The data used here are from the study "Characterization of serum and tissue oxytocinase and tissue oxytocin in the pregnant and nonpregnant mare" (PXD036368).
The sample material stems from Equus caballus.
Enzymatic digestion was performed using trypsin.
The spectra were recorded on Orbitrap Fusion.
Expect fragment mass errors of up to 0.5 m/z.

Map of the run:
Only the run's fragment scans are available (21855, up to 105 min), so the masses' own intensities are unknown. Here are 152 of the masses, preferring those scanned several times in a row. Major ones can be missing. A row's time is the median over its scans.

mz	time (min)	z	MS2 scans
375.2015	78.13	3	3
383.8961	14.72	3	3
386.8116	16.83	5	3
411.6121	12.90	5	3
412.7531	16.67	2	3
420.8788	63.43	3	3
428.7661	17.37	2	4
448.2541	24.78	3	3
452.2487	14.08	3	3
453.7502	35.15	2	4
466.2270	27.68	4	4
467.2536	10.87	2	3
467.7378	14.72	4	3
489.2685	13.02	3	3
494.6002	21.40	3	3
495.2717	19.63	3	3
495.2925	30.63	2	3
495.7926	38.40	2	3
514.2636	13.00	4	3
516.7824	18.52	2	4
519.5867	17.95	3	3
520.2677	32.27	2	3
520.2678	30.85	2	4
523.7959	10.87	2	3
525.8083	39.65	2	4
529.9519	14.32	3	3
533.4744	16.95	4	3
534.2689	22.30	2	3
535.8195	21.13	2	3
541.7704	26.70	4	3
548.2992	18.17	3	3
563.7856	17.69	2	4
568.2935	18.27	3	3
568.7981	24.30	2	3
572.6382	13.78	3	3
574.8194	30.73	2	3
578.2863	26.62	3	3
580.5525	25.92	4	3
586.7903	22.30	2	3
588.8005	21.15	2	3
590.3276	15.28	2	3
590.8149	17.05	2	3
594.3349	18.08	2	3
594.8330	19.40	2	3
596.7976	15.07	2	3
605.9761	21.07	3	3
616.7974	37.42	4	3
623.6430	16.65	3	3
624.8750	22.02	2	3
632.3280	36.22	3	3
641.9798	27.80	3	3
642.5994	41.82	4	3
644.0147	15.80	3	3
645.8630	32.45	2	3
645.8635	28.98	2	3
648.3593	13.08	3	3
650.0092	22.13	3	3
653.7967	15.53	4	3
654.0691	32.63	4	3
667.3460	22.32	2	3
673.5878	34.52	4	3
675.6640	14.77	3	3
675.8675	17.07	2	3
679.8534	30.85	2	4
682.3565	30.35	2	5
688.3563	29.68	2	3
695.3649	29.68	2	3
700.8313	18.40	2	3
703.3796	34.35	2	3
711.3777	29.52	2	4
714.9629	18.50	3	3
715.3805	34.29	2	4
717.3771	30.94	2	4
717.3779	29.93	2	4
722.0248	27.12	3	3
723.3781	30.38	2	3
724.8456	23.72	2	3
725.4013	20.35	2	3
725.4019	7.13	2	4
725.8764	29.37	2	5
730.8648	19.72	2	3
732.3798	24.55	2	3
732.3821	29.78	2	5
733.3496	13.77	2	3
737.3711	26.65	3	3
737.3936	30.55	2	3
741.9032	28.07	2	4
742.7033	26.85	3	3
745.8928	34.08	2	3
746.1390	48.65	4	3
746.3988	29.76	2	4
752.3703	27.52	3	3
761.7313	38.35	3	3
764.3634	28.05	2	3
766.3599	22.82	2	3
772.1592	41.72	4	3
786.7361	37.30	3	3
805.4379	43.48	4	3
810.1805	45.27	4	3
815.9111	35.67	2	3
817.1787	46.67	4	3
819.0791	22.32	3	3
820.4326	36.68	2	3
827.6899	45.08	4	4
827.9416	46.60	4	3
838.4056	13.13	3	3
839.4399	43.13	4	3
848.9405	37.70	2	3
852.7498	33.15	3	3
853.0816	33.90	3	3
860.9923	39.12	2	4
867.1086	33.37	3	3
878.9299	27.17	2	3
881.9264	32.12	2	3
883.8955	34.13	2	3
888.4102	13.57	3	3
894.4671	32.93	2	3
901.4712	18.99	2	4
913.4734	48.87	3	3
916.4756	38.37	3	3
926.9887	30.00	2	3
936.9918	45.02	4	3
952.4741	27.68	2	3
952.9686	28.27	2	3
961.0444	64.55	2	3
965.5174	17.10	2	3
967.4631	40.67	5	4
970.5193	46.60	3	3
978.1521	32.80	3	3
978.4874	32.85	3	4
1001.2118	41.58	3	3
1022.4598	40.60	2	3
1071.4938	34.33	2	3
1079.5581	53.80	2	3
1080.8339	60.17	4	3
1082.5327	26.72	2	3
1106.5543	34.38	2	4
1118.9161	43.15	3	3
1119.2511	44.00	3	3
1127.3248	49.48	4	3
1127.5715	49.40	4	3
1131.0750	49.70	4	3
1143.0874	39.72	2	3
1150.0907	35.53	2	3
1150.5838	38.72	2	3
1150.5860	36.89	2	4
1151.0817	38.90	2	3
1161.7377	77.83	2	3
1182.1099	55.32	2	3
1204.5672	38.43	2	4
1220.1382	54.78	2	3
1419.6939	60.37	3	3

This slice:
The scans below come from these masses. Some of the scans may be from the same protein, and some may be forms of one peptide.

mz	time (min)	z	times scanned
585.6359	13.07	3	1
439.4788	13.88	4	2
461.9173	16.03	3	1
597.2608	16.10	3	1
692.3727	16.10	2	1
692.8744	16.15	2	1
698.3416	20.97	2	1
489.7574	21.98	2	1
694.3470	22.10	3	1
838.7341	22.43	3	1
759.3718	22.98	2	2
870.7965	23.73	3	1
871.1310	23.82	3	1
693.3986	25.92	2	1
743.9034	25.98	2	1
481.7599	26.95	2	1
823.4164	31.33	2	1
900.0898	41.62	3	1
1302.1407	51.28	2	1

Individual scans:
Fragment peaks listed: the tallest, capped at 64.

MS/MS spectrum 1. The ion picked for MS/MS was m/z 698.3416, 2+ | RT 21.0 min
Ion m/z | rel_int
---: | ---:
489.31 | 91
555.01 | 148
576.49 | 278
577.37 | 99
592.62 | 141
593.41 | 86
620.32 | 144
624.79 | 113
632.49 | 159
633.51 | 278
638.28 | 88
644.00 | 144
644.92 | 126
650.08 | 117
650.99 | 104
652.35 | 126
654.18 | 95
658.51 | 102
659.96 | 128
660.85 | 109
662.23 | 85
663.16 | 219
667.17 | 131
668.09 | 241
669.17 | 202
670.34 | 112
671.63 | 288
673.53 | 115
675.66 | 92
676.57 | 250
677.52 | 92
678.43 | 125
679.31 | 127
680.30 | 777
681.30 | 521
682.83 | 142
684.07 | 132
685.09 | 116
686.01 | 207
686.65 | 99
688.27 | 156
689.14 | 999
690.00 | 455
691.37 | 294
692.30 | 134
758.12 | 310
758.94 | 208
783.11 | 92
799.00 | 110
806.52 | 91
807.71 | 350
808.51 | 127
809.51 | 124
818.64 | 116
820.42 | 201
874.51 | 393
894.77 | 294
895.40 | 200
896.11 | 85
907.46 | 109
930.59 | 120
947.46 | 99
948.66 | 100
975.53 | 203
Assignment: FSDATGQISDLNK
Match confidence: 99%
From: Phosphatidylinositol 4-kinase alpha (PI4KA, A0A3Q2H786)
Fragment assignments:
489.31 y4
689.14 precursor-18^2
820.42 b8
874.51 y8
907.46 b9
975.53 y9

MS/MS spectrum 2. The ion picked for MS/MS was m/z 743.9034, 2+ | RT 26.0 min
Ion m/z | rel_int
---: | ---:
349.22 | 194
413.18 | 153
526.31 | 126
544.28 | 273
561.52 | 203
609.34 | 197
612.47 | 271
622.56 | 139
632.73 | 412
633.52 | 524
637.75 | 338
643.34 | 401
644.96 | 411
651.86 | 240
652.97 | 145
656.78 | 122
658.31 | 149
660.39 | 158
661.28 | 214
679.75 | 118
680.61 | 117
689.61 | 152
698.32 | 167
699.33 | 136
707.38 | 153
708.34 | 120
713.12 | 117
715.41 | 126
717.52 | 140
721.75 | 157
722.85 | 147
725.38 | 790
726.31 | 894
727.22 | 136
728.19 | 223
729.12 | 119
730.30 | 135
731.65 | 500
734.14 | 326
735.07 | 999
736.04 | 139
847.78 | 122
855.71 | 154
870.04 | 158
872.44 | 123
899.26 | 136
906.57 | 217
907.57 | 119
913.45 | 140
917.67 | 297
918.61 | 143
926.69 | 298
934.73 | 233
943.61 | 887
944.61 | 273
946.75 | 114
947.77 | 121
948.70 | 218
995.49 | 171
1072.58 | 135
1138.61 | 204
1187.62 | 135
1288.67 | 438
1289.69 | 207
Assignment: VVTDEPSVVLVSDK
Match confidence: 99%
From: Ankyrin-1 (ANK1, A0A3Q2H0W2)
Fragment assignments:
349.22 y3
526.31 b5-18
544.28 b5
643.34 y6-17
644.96 y12^2
660.39 y6
735.07 precursor-18^2
943.61 y9
944.61 y9 13C
1072.58 y10
1138.61 b11
1187.62 y11
1288.67 y12
1289.69 y12 13C

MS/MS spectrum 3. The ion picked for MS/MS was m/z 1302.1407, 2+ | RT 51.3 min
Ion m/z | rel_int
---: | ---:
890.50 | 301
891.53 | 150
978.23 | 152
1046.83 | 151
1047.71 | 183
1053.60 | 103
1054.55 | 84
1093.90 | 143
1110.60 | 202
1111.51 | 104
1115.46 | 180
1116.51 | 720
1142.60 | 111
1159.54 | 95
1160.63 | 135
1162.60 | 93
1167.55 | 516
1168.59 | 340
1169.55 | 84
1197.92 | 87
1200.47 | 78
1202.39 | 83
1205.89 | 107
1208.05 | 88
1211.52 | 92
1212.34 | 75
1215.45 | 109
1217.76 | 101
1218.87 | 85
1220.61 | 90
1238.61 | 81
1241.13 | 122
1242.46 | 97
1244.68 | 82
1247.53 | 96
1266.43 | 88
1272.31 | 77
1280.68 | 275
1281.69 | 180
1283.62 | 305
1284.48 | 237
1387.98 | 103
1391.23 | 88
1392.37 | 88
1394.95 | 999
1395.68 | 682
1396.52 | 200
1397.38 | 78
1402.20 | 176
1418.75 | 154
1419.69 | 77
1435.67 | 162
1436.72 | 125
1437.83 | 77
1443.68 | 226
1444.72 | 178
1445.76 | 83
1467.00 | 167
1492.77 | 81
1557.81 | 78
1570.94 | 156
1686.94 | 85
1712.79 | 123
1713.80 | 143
Assignment: FQGLDLNEELYLGGYPDYSAIPK with an M+1 precursor
Match confidence: 90%
From: Basement membrane-specific heparan sulfate proteoglycan core protein (HSPG2, A0A3Q2HT74)
Fragment assignments:
890.50 y8
891.53 y8 13C
1053.60 y9
1054.55 y9 13C
1110.60 y10
1111.51 y10 13C
1142.60 b10-17
1159.54 b10
1167.55 y11
1168.59 y11 13C
1280.68 y12
1281.69 y12 13C
1418.75 b12-17
1419.69 b12-17 13C
1435.67 b12
1436.72 b12 13C
1443.68 y13
1444.72 y13 13C
1492.77 b13
1712.79 b15
1713.80 b15 13C

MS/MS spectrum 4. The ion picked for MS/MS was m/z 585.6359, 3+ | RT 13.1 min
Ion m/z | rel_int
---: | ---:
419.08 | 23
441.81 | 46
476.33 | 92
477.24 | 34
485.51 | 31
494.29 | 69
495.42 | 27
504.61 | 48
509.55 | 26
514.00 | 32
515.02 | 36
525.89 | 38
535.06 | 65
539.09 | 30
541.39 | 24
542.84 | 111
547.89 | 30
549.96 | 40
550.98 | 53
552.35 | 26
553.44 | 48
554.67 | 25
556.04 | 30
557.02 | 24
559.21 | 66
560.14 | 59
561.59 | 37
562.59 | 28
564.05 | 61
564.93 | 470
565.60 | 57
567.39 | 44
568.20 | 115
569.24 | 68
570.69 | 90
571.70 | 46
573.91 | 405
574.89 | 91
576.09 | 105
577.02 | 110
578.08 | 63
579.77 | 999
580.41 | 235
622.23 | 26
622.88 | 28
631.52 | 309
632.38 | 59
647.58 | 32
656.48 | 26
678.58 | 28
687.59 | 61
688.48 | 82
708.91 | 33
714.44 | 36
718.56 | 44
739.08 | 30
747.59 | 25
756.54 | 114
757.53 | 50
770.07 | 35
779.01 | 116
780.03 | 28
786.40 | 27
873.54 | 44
Assignment: EGGHLPPGHSVQDGVLR
Match confidence: 99%
From: Basement membrane-specific heparan sulfate proteoglycan core protein (HSPG2, A0A3Q2HT74)
Fragment assignments:
476.33 b5-18 or b10-18^2
494.29 b5
495.42 b5 13C
542.84 y16^3
573.91 y11-18^2
579.77 precursor-18^3
631.52 y12^2
688.48 b7
756.54 y14^2
873.54 y8

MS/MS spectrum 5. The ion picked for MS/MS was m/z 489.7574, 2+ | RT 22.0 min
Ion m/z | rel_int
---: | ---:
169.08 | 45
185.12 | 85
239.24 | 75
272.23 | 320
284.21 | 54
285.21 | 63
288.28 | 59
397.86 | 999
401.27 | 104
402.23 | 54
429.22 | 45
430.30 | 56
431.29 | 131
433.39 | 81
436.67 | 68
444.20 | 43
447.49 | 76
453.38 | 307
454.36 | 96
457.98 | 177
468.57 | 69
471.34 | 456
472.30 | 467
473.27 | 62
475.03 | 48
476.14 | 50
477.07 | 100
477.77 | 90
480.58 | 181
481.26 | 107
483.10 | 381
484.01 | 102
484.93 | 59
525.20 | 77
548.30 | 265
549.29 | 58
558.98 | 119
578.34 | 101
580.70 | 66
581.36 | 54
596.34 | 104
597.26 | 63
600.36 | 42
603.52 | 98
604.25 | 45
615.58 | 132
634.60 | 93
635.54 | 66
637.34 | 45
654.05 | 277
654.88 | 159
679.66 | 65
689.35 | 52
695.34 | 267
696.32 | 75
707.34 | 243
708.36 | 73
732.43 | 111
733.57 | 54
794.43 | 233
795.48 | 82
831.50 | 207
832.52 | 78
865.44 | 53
Assignment: LAVM[Oxidation]FEPR
Match confidence: 99%
From: Retinol dehydrogenase 16 (A0A9L0T575)
Fragment assignments:
185.12 b2
272.23 y2
284.21 b3
397.86 y6^2
401.27 y3
431.29 b4
433.39 y7^2
548.30 y4
549.29 y4 13C
578.34 b5
689.35 b6-18
695.34 y5
696.32 y5 13C
707.34 b6
708.36 b6 13C
794.43 y6
795.48 y6 13C
865.44 y7

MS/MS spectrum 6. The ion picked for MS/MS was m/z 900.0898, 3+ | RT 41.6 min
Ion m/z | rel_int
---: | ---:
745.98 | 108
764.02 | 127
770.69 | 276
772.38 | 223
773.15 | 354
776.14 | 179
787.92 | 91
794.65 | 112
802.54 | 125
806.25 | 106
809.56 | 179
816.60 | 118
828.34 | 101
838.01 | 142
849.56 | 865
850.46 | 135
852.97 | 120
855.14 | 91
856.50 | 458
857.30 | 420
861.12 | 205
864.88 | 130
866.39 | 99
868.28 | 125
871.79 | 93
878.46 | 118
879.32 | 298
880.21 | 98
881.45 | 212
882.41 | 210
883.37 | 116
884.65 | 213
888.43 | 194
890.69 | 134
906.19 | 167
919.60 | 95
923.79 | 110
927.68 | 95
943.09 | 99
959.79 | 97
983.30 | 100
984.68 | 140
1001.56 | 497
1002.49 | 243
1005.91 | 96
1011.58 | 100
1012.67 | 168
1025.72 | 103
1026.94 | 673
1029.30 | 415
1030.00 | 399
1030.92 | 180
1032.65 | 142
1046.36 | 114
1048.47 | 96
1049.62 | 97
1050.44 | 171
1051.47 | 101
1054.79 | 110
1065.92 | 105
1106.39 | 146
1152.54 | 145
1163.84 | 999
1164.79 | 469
Assignment: not identified

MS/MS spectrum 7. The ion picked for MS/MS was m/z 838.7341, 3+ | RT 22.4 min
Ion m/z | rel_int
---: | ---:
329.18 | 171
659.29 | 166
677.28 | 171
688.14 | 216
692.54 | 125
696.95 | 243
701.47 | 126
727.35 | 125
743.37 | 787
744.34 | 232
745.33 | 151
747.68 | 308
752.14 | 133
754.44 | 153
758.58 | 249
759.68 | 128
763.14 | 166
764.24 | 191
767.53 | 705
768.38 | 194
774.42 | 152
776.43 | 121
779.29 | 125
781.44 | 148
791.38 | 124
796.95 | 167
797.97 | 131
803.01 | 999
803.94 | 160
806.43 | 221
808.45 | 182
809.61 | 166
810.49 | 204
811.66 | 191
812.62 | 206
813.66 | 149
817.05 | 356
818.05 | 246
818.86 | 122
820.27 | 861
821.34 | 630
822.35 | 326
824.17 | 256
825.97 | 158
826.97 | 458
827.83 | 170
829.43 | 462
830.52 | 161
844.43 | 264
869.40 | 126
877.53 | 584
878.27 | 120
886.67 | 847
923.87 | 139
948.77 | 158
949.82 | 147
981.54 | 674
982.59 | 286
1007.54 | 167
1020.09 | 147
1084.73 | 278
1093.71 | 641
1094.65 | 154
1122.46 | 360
Assignment: HGQTQTQSLPNSLDYTPTSEPGR
Match confidence: 90%
From: Regulator of microtubule dynamics protein 3 (RMDN3, A0A9L0TFH5)
Fragment assignments:
329.18 y3
696.95 b13^2
743.37 y7
744.34 y7 13C
754.44 b14^2
764.24 b7-17
767.53 y14^2
781.44 b7
824.17 y15^2
826.97 b15-18^2
844.43 y8
877.53 b16-18^2
886.67 b16^2
981.54 b9
982.59 b9 13C
1007.54 y9
1093.71 b20^2
1122.46 y10

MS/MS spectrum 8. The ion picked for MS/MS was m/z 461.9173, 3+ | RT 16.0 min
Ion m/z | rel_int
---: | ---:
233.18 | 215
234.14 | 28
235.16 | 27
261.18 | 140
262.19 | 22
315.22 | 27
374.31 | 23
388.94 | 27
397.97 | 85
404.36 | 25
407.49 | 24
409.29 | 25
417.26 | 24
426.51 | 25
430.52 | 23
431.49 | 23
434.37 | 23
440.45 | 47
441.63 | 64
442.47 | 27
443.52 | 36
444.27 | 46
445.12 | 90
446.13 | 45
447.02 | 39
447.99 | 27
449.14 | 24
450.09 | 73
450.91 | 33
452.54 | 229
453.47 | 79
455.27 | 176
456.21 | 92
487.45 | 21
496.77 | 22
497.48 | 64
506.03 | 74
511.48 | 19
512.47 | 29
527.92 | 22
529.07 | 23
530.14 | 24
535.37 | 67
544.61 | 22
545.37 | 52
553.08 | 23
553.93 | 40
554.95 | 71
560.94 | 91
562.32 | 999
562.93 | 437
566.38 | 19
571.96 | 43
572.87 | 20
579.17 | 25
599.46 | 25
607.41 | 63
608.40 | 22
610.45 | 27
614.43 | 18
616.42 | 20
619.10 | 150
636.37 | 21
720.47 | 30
Assignment: FLLQHEANVNAK
Match confidence: 98%
From: Ankyrin-1 (ANK1, A0A3Q2H0W2)
Fragment assignments:
233.18 a2
261.18 b2
374.31 b3
545.37 y5
562.32 y10^2
616.42 y6
619.10 y11^2

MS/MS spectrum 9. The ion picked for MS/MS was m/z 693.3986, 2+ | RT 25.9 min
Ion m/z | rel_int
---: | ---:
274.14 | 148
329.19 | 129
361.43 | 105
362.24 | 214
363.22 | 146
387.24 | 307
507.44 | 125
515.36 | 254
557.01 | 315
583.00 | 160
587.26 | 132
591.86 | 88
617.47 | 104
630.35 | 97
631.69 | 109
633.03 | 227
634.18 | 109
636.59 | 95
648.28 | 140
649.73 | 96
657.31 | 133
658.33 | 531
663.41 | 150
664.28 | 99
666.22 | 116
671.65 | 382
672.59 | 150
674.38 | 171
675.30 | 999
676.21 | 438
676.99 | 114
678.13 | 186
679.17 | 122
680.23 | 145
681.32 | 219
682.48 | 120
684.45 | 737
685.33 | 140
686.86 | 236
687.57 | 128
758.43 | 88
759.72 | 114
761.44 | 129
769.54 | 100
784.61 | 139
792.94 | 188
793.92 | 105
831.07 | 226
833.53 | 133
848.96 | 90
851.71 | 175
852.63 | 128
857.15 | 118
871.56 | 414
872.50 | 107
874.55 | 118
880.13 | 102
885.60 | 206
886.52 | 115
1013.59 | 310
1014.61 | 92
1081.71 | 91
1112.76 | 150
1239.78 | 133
Assignment: SWVQTLRPLSAK
Match confidence: 99%
From: Tripeptidyl-peptidase 2 (TPP2, F6RBW6)
Fragment assignments:
274.14 b2
507.44 y9^2
515.36 y5
557.01 y10^2
671.65 y6
672.59 y6 13C
684.45 precursor-18^2
784.61 y7
871.56 b7
872.50 b7 13C
885.60 y8
886.52 y8 13C
1013.59 y9
1014.61 y9 13C
1081.71 b9
1112.76 y10
1239.78 b11

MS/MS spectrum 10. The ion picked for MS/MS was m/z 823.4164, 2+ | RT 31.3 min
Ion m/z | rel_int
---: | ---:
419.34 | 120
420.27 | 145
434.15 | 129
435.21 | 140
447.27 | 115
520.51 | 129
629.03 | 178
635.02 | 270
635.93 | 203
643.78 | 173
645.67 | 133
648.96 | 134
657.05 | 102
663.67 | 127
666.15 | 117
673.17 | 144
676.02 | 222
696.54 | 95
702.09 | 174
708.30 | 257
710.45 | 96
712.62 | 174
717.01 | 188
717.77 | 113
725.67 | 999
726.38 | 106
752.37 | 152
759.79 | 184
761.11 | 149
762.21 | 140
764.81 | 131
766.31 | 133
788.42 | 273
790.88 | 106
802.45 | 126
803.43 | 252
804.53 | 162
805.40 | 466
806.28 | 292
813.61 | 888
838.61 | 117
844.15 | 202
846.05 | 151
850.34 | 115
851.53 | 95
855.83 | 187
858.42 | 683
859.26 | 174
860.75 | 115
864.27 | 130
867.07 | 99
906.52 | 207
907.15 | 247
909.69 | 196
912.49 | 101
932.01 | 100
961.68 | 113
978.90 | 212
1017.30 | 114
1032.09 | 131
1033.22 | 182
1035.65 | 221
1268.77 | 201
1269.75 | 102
Assignment: not identified

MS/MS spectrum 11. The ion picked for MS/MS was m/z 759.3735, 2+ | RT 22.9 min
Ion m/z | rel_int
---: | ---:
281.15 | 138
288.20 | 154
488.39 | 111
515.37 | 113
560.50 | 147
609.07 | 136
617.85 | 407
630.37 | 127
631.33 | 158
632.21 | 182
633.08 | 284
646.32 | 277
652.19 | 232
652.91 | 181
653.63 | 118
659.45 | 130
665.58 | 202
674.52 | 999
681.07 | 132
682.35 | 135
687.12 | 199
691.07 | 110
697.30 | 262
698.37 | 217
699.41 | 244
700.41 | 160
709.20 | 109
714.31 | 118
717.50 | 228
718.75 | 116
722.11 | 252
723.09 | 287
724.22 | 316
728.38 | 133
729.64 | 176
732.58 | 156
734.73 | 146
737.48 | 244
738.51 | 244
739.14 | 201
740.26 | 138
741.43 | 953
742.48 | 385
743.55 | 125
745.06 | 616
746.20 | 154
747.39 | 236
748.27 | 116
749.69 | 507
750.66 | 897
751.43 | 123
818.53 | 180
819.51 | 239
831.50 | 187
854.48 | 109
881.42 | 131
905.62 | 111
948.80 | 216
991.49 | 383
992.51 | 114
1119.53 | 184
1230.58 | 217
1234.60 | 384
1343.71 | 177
Assignment: AVIDQC[Carbamidomethyl]NSDNILR
Match confidence: 99%
From: Integrin alpha-2 (ITGA2, F6RHG7)
Fragment assignments:
288.20 y2
515.37 y4
560.50 y9^2
617.85 y10^2
630.37 y5
674.52 y11^2
699.41 y6-18
717.50 y6
724.22 y12^2
750.66 precursor-18^2
831.50 y7
991.49 y8
992.51 y8 13C
1119.53 y9
1230.58 b11
1234.60 y10
1343.71 b12

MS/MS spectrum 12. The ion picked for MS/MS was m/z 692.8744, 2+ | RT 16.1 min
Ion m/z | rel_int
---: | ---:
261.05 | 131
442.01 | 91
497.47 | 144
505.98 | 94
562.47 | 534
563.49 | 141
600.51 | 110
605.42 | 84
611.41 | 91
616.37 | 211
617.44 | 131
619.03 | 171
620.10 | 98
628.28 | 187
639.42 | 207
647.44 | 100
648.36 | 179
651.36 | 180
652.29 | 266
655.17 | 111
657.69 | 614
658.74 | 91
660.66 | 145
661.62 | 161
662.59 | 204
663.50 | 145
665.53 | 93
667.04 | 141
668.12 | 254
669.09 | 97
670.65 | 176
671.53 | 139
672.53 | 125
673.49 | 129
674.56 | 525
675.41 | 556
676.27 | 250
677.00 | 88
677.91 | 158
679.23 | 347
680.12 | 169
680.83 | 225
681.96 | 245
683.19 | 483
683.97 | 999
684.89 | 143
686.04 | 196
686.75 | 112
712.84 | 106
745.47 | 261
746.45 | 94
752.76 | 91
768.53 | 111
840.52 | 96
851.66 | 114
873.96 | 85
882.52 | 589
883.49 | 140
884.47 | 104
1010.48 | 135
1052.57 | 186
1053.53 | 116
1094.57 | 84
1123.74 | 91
Assignment: FLLQHEANVNAK with an M+1 precursor
Match confidence: 99%
From: Ankyrin-1 (ANK1, A0A3Q2H0W2)
Fragment assignments:
442.01 y8^2
505.98 y9^2
562.47 y10^2
611.41 a5
616.37 y6
619.03 y11^2
639.42 b5
683.19 precursor-18^2
745.47 y7
746.45 y7 13C
768.53 b6
882.52 y8
883.49 y8 13C
1010.48 y9
1052.57 b9
1053.53 b9 13C
1123.74 y10

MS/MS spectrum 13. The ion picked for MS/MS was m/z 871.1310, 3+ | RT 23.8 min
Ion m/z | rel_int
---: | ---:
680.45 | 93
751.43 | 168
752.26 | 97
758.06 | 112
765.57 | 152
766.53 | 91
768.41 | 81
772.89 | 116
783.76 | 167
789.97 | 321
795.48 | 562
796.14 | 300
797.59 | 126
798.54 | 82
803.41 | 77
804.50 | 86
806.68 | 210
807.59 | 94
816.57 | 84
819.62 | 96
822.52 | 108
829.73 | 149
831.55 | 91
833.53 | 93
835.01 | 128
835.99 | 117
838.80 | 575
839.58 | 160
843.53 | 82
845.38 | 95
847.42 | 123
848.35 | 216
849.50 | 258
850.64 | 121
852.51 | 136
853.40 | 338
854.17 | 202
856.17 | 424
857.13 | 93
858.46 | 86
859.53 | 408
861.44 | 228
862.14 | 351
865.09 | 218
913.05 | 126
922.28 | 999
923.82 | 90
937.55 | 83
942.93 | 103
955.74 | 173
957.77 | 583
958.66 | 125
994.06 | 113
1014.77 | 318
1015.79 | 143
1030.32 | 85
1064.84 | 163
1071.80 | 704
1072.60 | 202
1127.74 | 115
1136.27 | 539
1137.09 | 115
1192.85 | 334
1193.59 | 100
Assignment: LLLENNANPNLATTAGHTPLHTAAR with an M+1 precursor
Match confidence: 90%
From: Ankyrin-1 (ANK1, A0A3Q2H0W2)
Fragment assignments:
765.57 y7 or b22^3
768.41 b7
795.48 y23^3 or b16-18^2
804.50 b16^2
816.57 y16^2
922.28 y18^2
923.82 b18^2
957.77 y19^2
1014.77 y20^2
1071.80 y21^2
1136.27 y22^2
1192.85 y23^2

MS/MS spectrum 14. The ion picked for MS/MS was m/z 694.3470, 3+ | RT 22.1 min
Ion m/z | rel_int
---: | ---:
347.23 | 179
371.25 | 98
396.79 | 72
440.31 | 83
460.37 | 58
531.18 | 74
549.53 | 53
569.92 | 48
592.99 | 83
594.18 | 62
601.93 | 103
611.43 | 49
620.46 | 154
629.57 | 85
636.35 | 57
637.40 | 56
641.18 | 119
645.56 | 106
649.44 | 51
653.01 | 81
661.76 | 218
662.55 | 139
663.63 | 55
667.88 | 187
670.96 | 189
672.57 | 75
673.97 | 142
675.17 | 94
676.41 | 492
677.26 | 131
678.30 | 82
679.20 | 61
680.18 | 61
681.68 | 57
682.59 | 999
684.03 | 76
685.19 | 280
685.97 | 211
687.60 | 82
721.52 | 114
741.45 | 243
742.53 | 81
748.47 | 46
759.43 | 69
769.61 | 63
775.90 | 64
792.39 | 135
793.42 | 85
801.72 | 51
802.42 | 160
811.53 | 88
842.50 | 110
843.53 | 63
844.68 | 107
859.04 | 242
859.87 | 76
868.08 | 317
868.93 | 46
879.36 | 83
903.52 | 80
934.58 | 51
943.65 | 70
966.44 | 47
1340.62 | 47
Assignment: HGASPNEVSSN[Deamidated]GTTPLAIATR
Match confidence: 95%
From: Ankyrin-1 (ANK1, A0A3Q2H0W2)
Fragment assignments:
347.23 y3
371.25 y7^2
396.79 b8^2
440.31 b9^2
460.37 y4
531.18 y5
569.92 b12^2
592.99 y12-18^2
601.93 y12^2
611.43 b13-18^2
620.46 b13^2
636.35 y13-18^2
645.56 y13^2
661.76 b14-18^2
670.96 b14^2
676.41 b7-17
677.26 b7-17 13C
741.45 y7
742.53 y7 13C
759.43 y15^2
775.90 b16^2
792.39 b8
793.42 b8 13C
802.42 b17-18^2
811.53 b17^2
842.50 y8
843.53 y8 13C
859.04 b18-18^2
868.08 b18^2
879.36 b9
903.52 b19^2
943.65 y9
966.44 b10
1340.62 b14

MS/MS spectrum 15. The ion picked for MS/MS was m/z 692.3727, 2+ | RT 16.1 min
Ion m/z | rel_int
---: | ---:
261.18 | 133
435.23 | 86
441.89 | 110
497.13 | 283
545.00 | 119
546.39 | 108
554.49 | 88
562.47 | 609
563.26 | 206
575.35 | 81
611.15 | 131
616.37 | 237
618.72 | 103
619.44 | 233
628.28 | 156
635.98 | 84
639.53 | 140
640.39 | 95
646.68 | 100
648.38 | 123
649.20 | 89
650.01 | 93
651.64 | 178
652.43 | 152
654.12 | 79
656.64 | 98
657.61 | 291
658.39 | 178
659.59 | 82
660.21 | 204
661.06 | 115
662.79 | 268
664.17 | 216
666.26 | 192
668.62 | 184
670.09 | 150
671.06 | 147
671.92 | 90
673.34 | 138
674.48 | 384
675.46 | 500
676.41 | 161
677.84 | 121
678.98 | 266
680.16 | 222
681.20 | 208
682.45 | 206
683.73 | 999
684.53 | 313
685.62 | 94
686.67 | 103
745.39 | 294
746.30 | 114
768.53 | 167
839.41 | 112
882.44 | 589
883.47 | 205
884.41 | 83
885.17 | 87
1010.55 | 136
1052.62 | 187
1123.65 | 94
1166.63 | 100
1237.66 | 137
Same neutral mass as scan 8, in a different charge state and at about the same time. Shared peaks include that scan's b2, y6 and y10^2.
Assignment: FLLQHEANVNAK
Match confidence: 99%
From: Ankyrin-1 (ANK1, A0A3Q2H0W2)
Fragment assignments:
261.18 b2
441.89 y8^2
562.47 y10^2
616.37 y6
639.53 b5
683.73 precursor-18^2
745.39 y7
746.30 y7 13C
768.53 b6
839.41 b7
882.44 y8
883.47 y8 13C
1010.55 y9
1052.62 b9
1123.65 y10
1166.63 b10
1237.66 b11

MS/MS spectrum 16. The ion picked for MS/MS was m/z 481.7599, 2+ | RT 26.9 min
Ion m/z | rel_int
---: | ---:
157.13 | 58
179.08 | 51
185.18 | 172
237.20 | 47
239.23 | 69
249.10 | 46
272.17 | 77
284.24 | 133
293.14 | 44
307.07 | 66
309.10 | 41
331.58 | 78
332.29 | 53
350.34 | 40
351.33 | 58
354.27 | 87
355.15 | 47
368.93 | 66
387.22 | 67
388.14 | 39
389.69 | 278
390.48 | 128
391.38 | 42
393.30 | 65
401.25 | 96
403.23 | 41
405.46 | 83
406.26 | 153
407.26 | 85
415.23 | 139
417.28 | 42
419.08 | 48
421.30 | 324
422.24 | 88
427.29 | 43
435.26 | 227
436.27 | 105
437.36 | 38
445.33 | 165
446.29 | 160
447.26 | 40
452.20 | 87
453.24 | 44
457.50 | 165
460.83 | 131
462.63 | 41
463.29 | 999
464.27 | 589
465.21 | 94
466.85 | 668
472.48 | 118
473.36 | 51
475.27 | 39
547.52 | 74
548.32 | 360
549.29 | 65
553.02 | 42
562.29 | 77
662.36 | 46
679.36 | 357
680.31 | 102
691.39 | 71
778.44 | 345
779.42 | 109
Compared with scan 5, the neutral mass is about 16.00 Da lighter. Shared peaks include that scan's b2, b3, y2, y3 and y4. Moved by the same mass: that scan's b4 to 415.23, b5 to 562.29, b6 to 691.39, y5 to 679.36, y6 to 778.44.
Assignment: LAVMFEPR
Match confidence: 99%
From: Retinol dehydrogenase 16 (A0A9L0T575)
Fragment assignments:
185.18 b2
272.17 y2
284.24 b3
389.69 y6^2
401.25 y3
415.23 b4
548.32 y4
549.29 y4 13C
562.29 b5
662.36 y5-17
679.36 y5
680.31 y5 13C
691.39 b6
778.44 y6
779.42 y6 13C

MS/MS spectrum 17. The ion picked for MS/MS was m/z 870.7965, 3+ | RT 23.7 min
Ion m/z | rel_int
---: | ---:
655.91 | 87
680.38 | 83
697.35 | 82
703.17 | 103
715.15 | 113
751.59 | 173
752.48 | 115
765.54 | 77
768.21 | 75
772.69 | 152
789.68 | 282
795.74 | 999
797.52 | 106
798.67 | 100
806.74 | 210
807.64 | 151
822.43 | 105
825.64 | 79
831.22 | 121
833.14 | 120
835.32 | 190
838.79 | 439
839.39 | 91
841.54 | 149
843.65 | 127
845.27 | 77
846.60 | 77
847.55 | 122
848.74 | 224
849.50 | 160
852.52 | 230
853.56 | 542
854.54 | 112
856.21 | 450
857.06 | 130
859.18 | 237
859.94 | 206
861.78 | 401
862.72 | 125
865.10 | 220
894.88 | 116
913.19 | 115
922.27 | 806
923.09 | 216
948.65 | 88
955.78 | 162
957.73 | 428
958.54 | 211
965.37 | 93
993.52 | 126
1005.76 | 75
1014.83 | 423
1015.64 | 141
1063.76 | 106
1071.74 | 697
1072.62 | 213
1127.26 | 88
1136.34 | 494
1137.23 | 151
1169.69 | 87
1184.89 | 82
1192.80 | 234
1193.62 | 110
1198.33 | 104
Assignment: LLLENNANPNLATTAGHTPLHTAAR
Match confidence: 90%
From: Ankyrin-1 (ANK1, A0A3Q2H0W2)
Fragment assignments:
697.35 b6
703.17 y14^2
765.54 y7
768.21 b7
795.74 y23^3 or b16-18^2
922.27 y18^2
957.73 y19^2
1005.76 y20-18^2
1014.83 y20^2
1071.74 y21^2
1136.34 y22^2
1192.80 y23^2

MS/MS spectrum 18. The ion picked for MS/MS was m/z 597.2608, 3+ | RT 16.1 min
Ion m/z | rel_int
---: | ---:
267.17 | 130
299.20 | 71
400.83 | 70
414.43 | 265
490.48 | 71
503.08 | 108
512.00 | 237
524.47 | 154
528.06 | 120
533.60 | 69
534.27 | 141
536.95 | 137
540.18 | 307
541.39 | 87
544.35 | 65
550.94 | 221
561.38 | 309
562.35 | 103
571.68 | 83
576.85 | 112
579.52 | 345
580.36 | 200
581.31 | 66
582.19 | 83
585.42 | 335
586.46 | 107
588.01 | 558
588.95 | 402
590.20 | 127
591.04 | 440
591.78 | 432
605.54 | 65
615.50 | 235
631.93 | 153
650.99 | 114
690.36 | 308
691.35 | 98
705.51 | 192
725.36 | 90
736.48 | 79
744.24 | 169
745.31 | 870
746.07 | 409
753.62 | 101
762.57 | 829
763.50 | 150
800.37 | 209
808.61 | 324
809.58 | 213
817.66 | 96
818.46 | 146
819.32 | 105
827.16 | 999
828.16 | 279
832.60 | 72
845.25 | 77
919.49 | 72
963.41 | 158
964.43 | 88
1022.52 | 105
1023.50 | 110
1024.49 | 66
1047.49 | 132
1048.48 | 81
Assignment: HENFSQGYHEAWER
Match confidence: 99%
From: Retinol dehydrogenase 16 (A0A9L0T575)
Fragment assignments:
267.17 b2
400.83 b7^2
414.43 y6^2
524.47 y8^2
544.35 y4-17
550.94 b9^2
561.38 y4
562.35 y4 13C
588.01 y9^2
615.50 b10^2
631.93 y10^2
650.99 b11^2
690.36 y5
691.35 y5 13C
705.51 y11^2
725.36 b6-18
762.57 y12^2
800.37 b7
808.61 b13^2
827.16 y13^2
963.41 b8
964.43 b8 13C
1047.49 y8
1048.48 y8 13C

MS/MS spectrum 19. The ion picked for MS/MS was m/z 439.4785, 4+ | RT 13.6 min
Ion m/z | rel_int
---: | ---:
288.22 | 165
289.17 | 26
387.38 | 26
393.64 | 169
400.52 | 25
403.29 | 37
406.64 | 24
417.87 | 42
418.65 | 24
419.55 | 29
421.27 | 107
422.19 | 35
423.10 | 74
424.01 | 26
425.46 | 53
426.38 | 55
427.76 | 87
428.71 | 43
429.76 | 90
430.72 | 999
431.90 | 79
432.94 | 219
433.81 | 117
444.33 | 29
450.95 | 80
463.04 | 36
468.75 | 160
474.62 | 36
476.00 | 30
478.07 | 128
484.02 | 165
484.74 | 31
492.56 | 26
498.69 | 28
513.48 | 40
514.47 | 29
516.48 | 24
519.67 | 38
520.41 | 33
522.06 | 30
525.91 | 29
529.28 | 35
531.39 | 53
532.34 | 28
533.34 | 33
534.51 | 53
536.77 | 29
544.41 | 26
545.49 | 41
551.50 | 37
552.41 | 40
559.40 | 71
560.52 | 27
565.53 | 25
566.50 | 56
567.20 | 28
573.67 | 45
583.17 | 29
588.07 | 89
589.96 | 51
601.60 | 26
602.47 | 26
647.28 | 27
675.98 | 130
Assignment: EGGHLPPGHSVQDGVLR
Match confidence: 99%
From: Basement membrane-specific heparan sulfate proteoglycan core protein (HSPG2, A0A3Q2HT74)
Fragment assignments:
288.22 y2
393.64 y7^2 or b12-18^3
421.27 y12^3
432.94 b9-18^2
444.33 y4
559.40 y5
560.52 y5 13C
675.98 b14-18^2

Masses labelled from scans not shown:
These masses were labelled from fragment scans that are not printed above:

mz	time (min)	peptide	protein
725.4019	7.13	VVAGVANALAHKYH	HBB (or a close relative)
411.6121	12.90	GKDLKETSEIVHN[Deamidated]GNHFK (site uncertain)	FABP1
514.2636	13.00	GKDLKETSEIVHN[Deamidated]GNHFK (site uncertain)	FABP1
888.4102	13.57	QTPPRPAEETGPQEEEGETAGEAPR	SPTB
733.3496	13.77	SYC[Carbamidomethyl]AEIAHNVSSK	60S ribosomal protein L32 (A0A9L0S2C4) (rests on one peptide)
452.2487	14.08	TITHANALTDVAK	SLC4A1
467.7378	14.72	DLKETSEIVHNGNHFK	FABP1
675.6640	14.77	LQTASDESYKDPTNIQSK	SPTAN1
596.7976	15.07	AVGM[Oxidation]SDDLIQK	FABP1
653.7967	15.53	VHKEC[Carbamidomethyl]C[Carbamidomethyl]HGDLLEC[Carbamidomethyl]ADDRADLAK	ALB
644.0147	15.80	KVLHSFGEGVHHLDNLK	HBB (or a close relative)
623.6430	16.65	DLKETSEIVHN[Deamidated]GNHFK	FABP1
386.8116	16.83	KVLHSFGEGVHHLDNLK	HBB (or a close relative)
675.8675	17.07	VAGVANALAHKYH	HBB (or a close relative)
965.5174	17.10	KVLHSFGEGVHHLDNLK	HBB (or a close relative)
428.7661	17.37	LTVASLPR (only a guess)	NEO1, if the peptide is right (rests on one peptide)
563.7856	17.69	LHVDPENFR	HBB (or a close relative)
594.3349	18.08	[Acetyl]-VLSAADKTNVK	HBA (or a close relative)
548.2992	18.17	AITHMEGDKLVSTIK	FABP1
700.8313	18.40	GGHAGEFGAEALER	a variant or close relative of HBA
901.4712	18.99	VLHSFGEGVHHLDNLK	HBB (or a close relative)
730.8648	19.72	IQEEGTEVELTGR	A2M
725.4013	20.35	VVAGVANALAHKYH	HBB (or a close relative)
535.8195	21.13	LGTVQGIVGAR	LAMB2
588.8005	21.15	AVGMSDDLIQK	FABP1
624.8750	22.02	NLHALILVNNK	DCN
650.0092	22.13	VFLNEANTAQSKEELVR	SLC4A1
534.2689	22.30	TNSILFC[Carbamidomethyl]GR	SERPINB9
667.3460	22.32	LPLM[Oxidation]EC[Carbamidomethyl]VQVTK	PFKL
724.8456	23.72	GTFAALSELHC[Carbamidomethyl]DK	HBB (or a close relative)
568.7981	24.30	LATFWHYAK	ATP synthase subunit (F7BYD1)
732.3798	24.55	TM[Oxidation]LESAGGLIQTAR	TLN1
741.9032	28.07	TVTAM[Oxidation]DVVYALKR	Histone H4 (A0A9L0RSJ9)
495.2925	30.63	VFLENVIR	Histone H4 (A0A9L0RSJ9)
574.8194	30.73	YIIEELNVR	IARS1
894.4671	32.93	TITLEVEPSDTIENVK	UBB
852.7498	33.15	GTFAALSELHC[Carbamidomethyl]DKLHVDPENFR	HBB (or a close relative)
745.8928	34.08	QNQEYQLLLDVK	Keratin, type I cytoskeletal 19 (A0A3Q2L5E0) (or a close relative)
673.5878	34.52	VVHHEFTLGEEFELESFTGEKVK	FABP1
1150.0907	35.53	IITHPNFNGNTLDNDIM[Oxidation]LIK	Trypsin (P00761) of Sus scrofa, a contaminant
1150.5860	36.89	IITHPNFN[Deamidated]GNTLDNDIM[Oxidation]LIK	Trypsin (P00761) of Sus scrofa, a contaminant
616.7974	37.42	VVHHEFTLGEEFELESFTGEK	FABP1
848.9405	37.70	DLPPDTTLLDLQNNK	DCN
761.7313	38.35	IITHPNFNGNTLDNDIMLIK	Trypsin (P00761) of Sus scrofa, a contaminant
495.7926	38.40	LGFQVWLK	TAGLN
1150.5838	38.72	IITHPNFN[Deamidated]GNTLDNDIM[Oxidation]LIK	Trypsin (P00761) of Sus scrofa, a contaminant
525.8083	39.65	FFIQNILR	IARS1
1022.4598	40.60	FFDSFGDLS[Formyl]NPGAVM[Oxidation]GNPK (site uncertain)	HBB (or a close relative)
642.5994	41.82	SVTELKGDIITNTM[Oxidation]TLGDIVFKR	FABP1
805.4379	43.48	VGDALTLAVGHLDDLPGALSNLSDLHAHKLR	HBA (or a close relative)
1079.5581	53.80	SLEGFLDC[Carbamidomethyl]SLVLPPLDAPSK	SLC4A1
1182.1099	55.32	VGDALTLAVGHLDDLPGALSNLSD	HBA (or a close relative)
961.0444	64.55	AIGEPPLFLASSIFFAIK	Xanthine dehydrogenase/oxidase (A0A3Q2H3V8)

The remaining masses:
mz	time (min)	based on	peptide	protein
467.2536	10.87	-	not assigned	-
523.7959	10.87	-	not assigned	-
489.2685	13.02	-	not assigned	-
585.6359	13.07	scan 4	EGGHLPPGHSVQDGVLR	HSPG2
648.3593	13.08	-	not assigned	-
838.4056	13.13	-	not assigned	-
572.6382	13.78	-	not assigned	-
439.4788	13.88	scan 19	EGGHLPPGHSVQDGVLR	HSPG2
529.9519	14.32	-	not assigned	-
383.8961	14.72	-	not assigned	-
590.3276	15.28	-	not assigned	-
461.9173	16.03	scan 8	FLLQHEANVNAK	ANK1
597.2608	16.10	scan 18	HENFSQGYHEAWER	Retinol dehydrogenase 16 (A0A9L0T575)
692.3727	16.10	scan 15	FLLQHEANVNAK	ANK1
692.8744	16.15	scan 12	FLLQHEANVNAK with an M+1 precursor	ANK1
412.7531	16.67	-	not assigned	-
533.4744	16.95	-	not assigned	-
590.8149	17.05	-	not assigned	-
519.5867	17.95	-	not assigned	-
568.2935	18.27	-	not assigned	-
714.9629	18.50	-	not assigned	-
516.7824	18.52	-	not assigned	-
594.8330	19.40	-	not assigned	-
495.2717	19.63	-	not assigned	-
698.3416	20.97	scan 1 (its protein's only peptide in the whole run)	FSDATGQISDLNK	PI4KA (rests on one peptide)
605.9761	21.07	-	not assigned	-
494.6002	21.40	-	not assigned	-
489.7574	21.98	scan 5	LAVM[Oxidation]FEPR	Retinol dehydrogenase 16 (A0A9L0T575)
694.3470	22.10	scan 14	HGASPNEVSSN[Deamidated]GTTPLAIATR	ANK1
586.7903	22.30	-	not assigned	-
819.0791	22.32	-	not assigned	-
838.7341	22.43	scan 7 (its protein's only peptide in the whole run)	HGQTQTQSLPNSLDYTPTSEPGR	RMDN3 (rests on one peptide)
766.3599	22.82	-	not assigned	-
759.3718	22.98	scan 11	AVIDQC[Carbamidomethyl]NSDNILR	ITGA2
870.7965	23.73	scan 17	LLLENNANPNLATTAGHTPLHTAAR	ANK1
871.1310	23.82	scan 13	LLLENNANPNLATTAGHTPLHTAAR with an M+1 precursor	ANK1
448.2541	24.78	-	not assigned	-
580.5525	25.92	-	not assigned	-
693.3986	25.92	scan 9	SWVQTLRPLSAK	TPP2
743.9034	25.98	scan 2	VVTDEPSVVLVSDK	ANK1
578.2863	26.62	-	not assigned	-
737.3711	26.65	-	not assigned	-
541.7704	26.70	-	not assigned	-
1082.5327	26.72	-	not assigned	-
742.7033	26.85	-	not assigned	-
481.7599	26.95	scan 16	LAVMFEPR	Retinol dehydrogenase 16 (A0A9L0T575)
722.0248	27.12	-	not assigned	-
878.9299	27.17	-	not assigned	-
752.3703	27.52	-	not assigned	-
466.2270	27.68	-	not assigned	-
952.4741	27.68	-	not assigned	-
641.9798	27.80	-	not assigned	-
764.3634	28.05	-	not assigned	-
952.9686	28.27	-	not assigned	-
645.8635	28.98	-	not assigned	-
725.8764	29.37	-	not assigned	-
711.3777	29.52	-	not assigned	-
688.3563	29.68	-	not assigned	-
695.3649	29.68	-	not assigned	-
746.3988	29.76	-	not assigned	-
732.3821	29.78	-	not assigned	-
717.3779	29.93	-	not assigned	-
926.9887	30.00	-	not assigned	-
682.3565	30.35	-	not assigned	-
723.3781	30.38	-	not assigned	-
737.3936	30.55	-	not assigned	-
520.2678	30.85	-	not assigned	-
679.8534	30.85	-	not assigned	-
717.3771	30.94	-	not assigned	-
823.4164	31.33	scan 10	not assigned	-
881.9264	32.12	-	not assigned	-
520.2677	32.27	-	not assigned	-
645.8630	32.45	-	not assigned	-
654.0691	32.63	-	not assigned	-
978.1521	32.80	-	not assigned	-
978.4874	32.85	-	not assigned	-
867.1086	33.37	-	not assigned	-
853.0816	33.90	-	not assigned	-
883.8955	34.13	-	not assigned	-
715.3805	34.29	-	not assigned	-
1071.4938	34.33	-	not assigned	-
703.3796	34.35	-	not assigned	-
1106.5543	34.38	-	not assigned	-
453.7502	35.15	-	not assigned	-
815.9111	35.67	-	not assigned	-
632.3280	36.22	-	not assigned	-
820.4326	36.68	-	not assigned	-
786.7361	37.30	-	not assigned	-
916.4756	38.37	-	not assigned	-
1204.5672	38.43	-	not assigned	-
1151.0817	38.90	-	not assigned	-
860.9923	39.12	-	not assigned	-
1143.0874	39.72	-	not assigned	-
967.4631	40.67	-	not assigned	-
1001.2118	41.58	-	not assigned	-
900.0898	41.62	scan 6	not assigned	-
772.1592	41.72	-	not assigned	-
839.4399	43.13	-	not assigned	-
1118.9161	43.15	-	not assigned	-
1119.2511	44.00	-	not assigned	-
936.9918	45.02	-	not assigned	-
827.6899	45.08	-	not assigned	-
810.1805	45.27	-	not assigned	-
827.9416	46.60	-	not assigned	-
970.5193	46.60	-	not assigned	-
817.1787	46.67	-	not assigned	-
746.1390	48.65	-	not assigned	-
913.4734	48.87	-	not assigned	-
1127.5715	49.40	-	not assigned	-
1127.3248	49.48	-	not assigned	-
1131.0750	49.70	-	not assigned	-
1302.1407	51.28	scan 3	FQGLDLNEELYLGGYPDYSAIPK with an M+1 precursor	HSPG2
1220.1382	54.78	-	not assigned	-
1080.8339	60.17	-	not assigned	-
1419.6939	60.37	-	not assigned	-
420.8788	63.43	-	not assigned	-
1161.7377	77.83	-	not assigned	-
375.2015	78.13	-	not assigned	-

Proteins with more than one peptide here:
- Scans 2, 8, 12, 13, 14, 15 and 17: 4 peptides of Ankyrin-1 (ANK1, A0A3Q2H0W2). These scans cover residues 521-545, 752-763, 789-809 and 821-834 of its 1921 residues.
- Scans 3, 4 and 19: 2 peptides of Basement membrane-specific heparan sulfate proteoglycan core protein (HSPG2, A0A3Q2HT74). These scans cover residues 3448-3464 and 3792-3814 of its 4396 residues.
- Scans 5, 16 and 18: 2 peptides of Retinol dehydrogenase 16 (A0A9L0T575). These scans cover residues 67-80 and 100-107 of its 168 residues.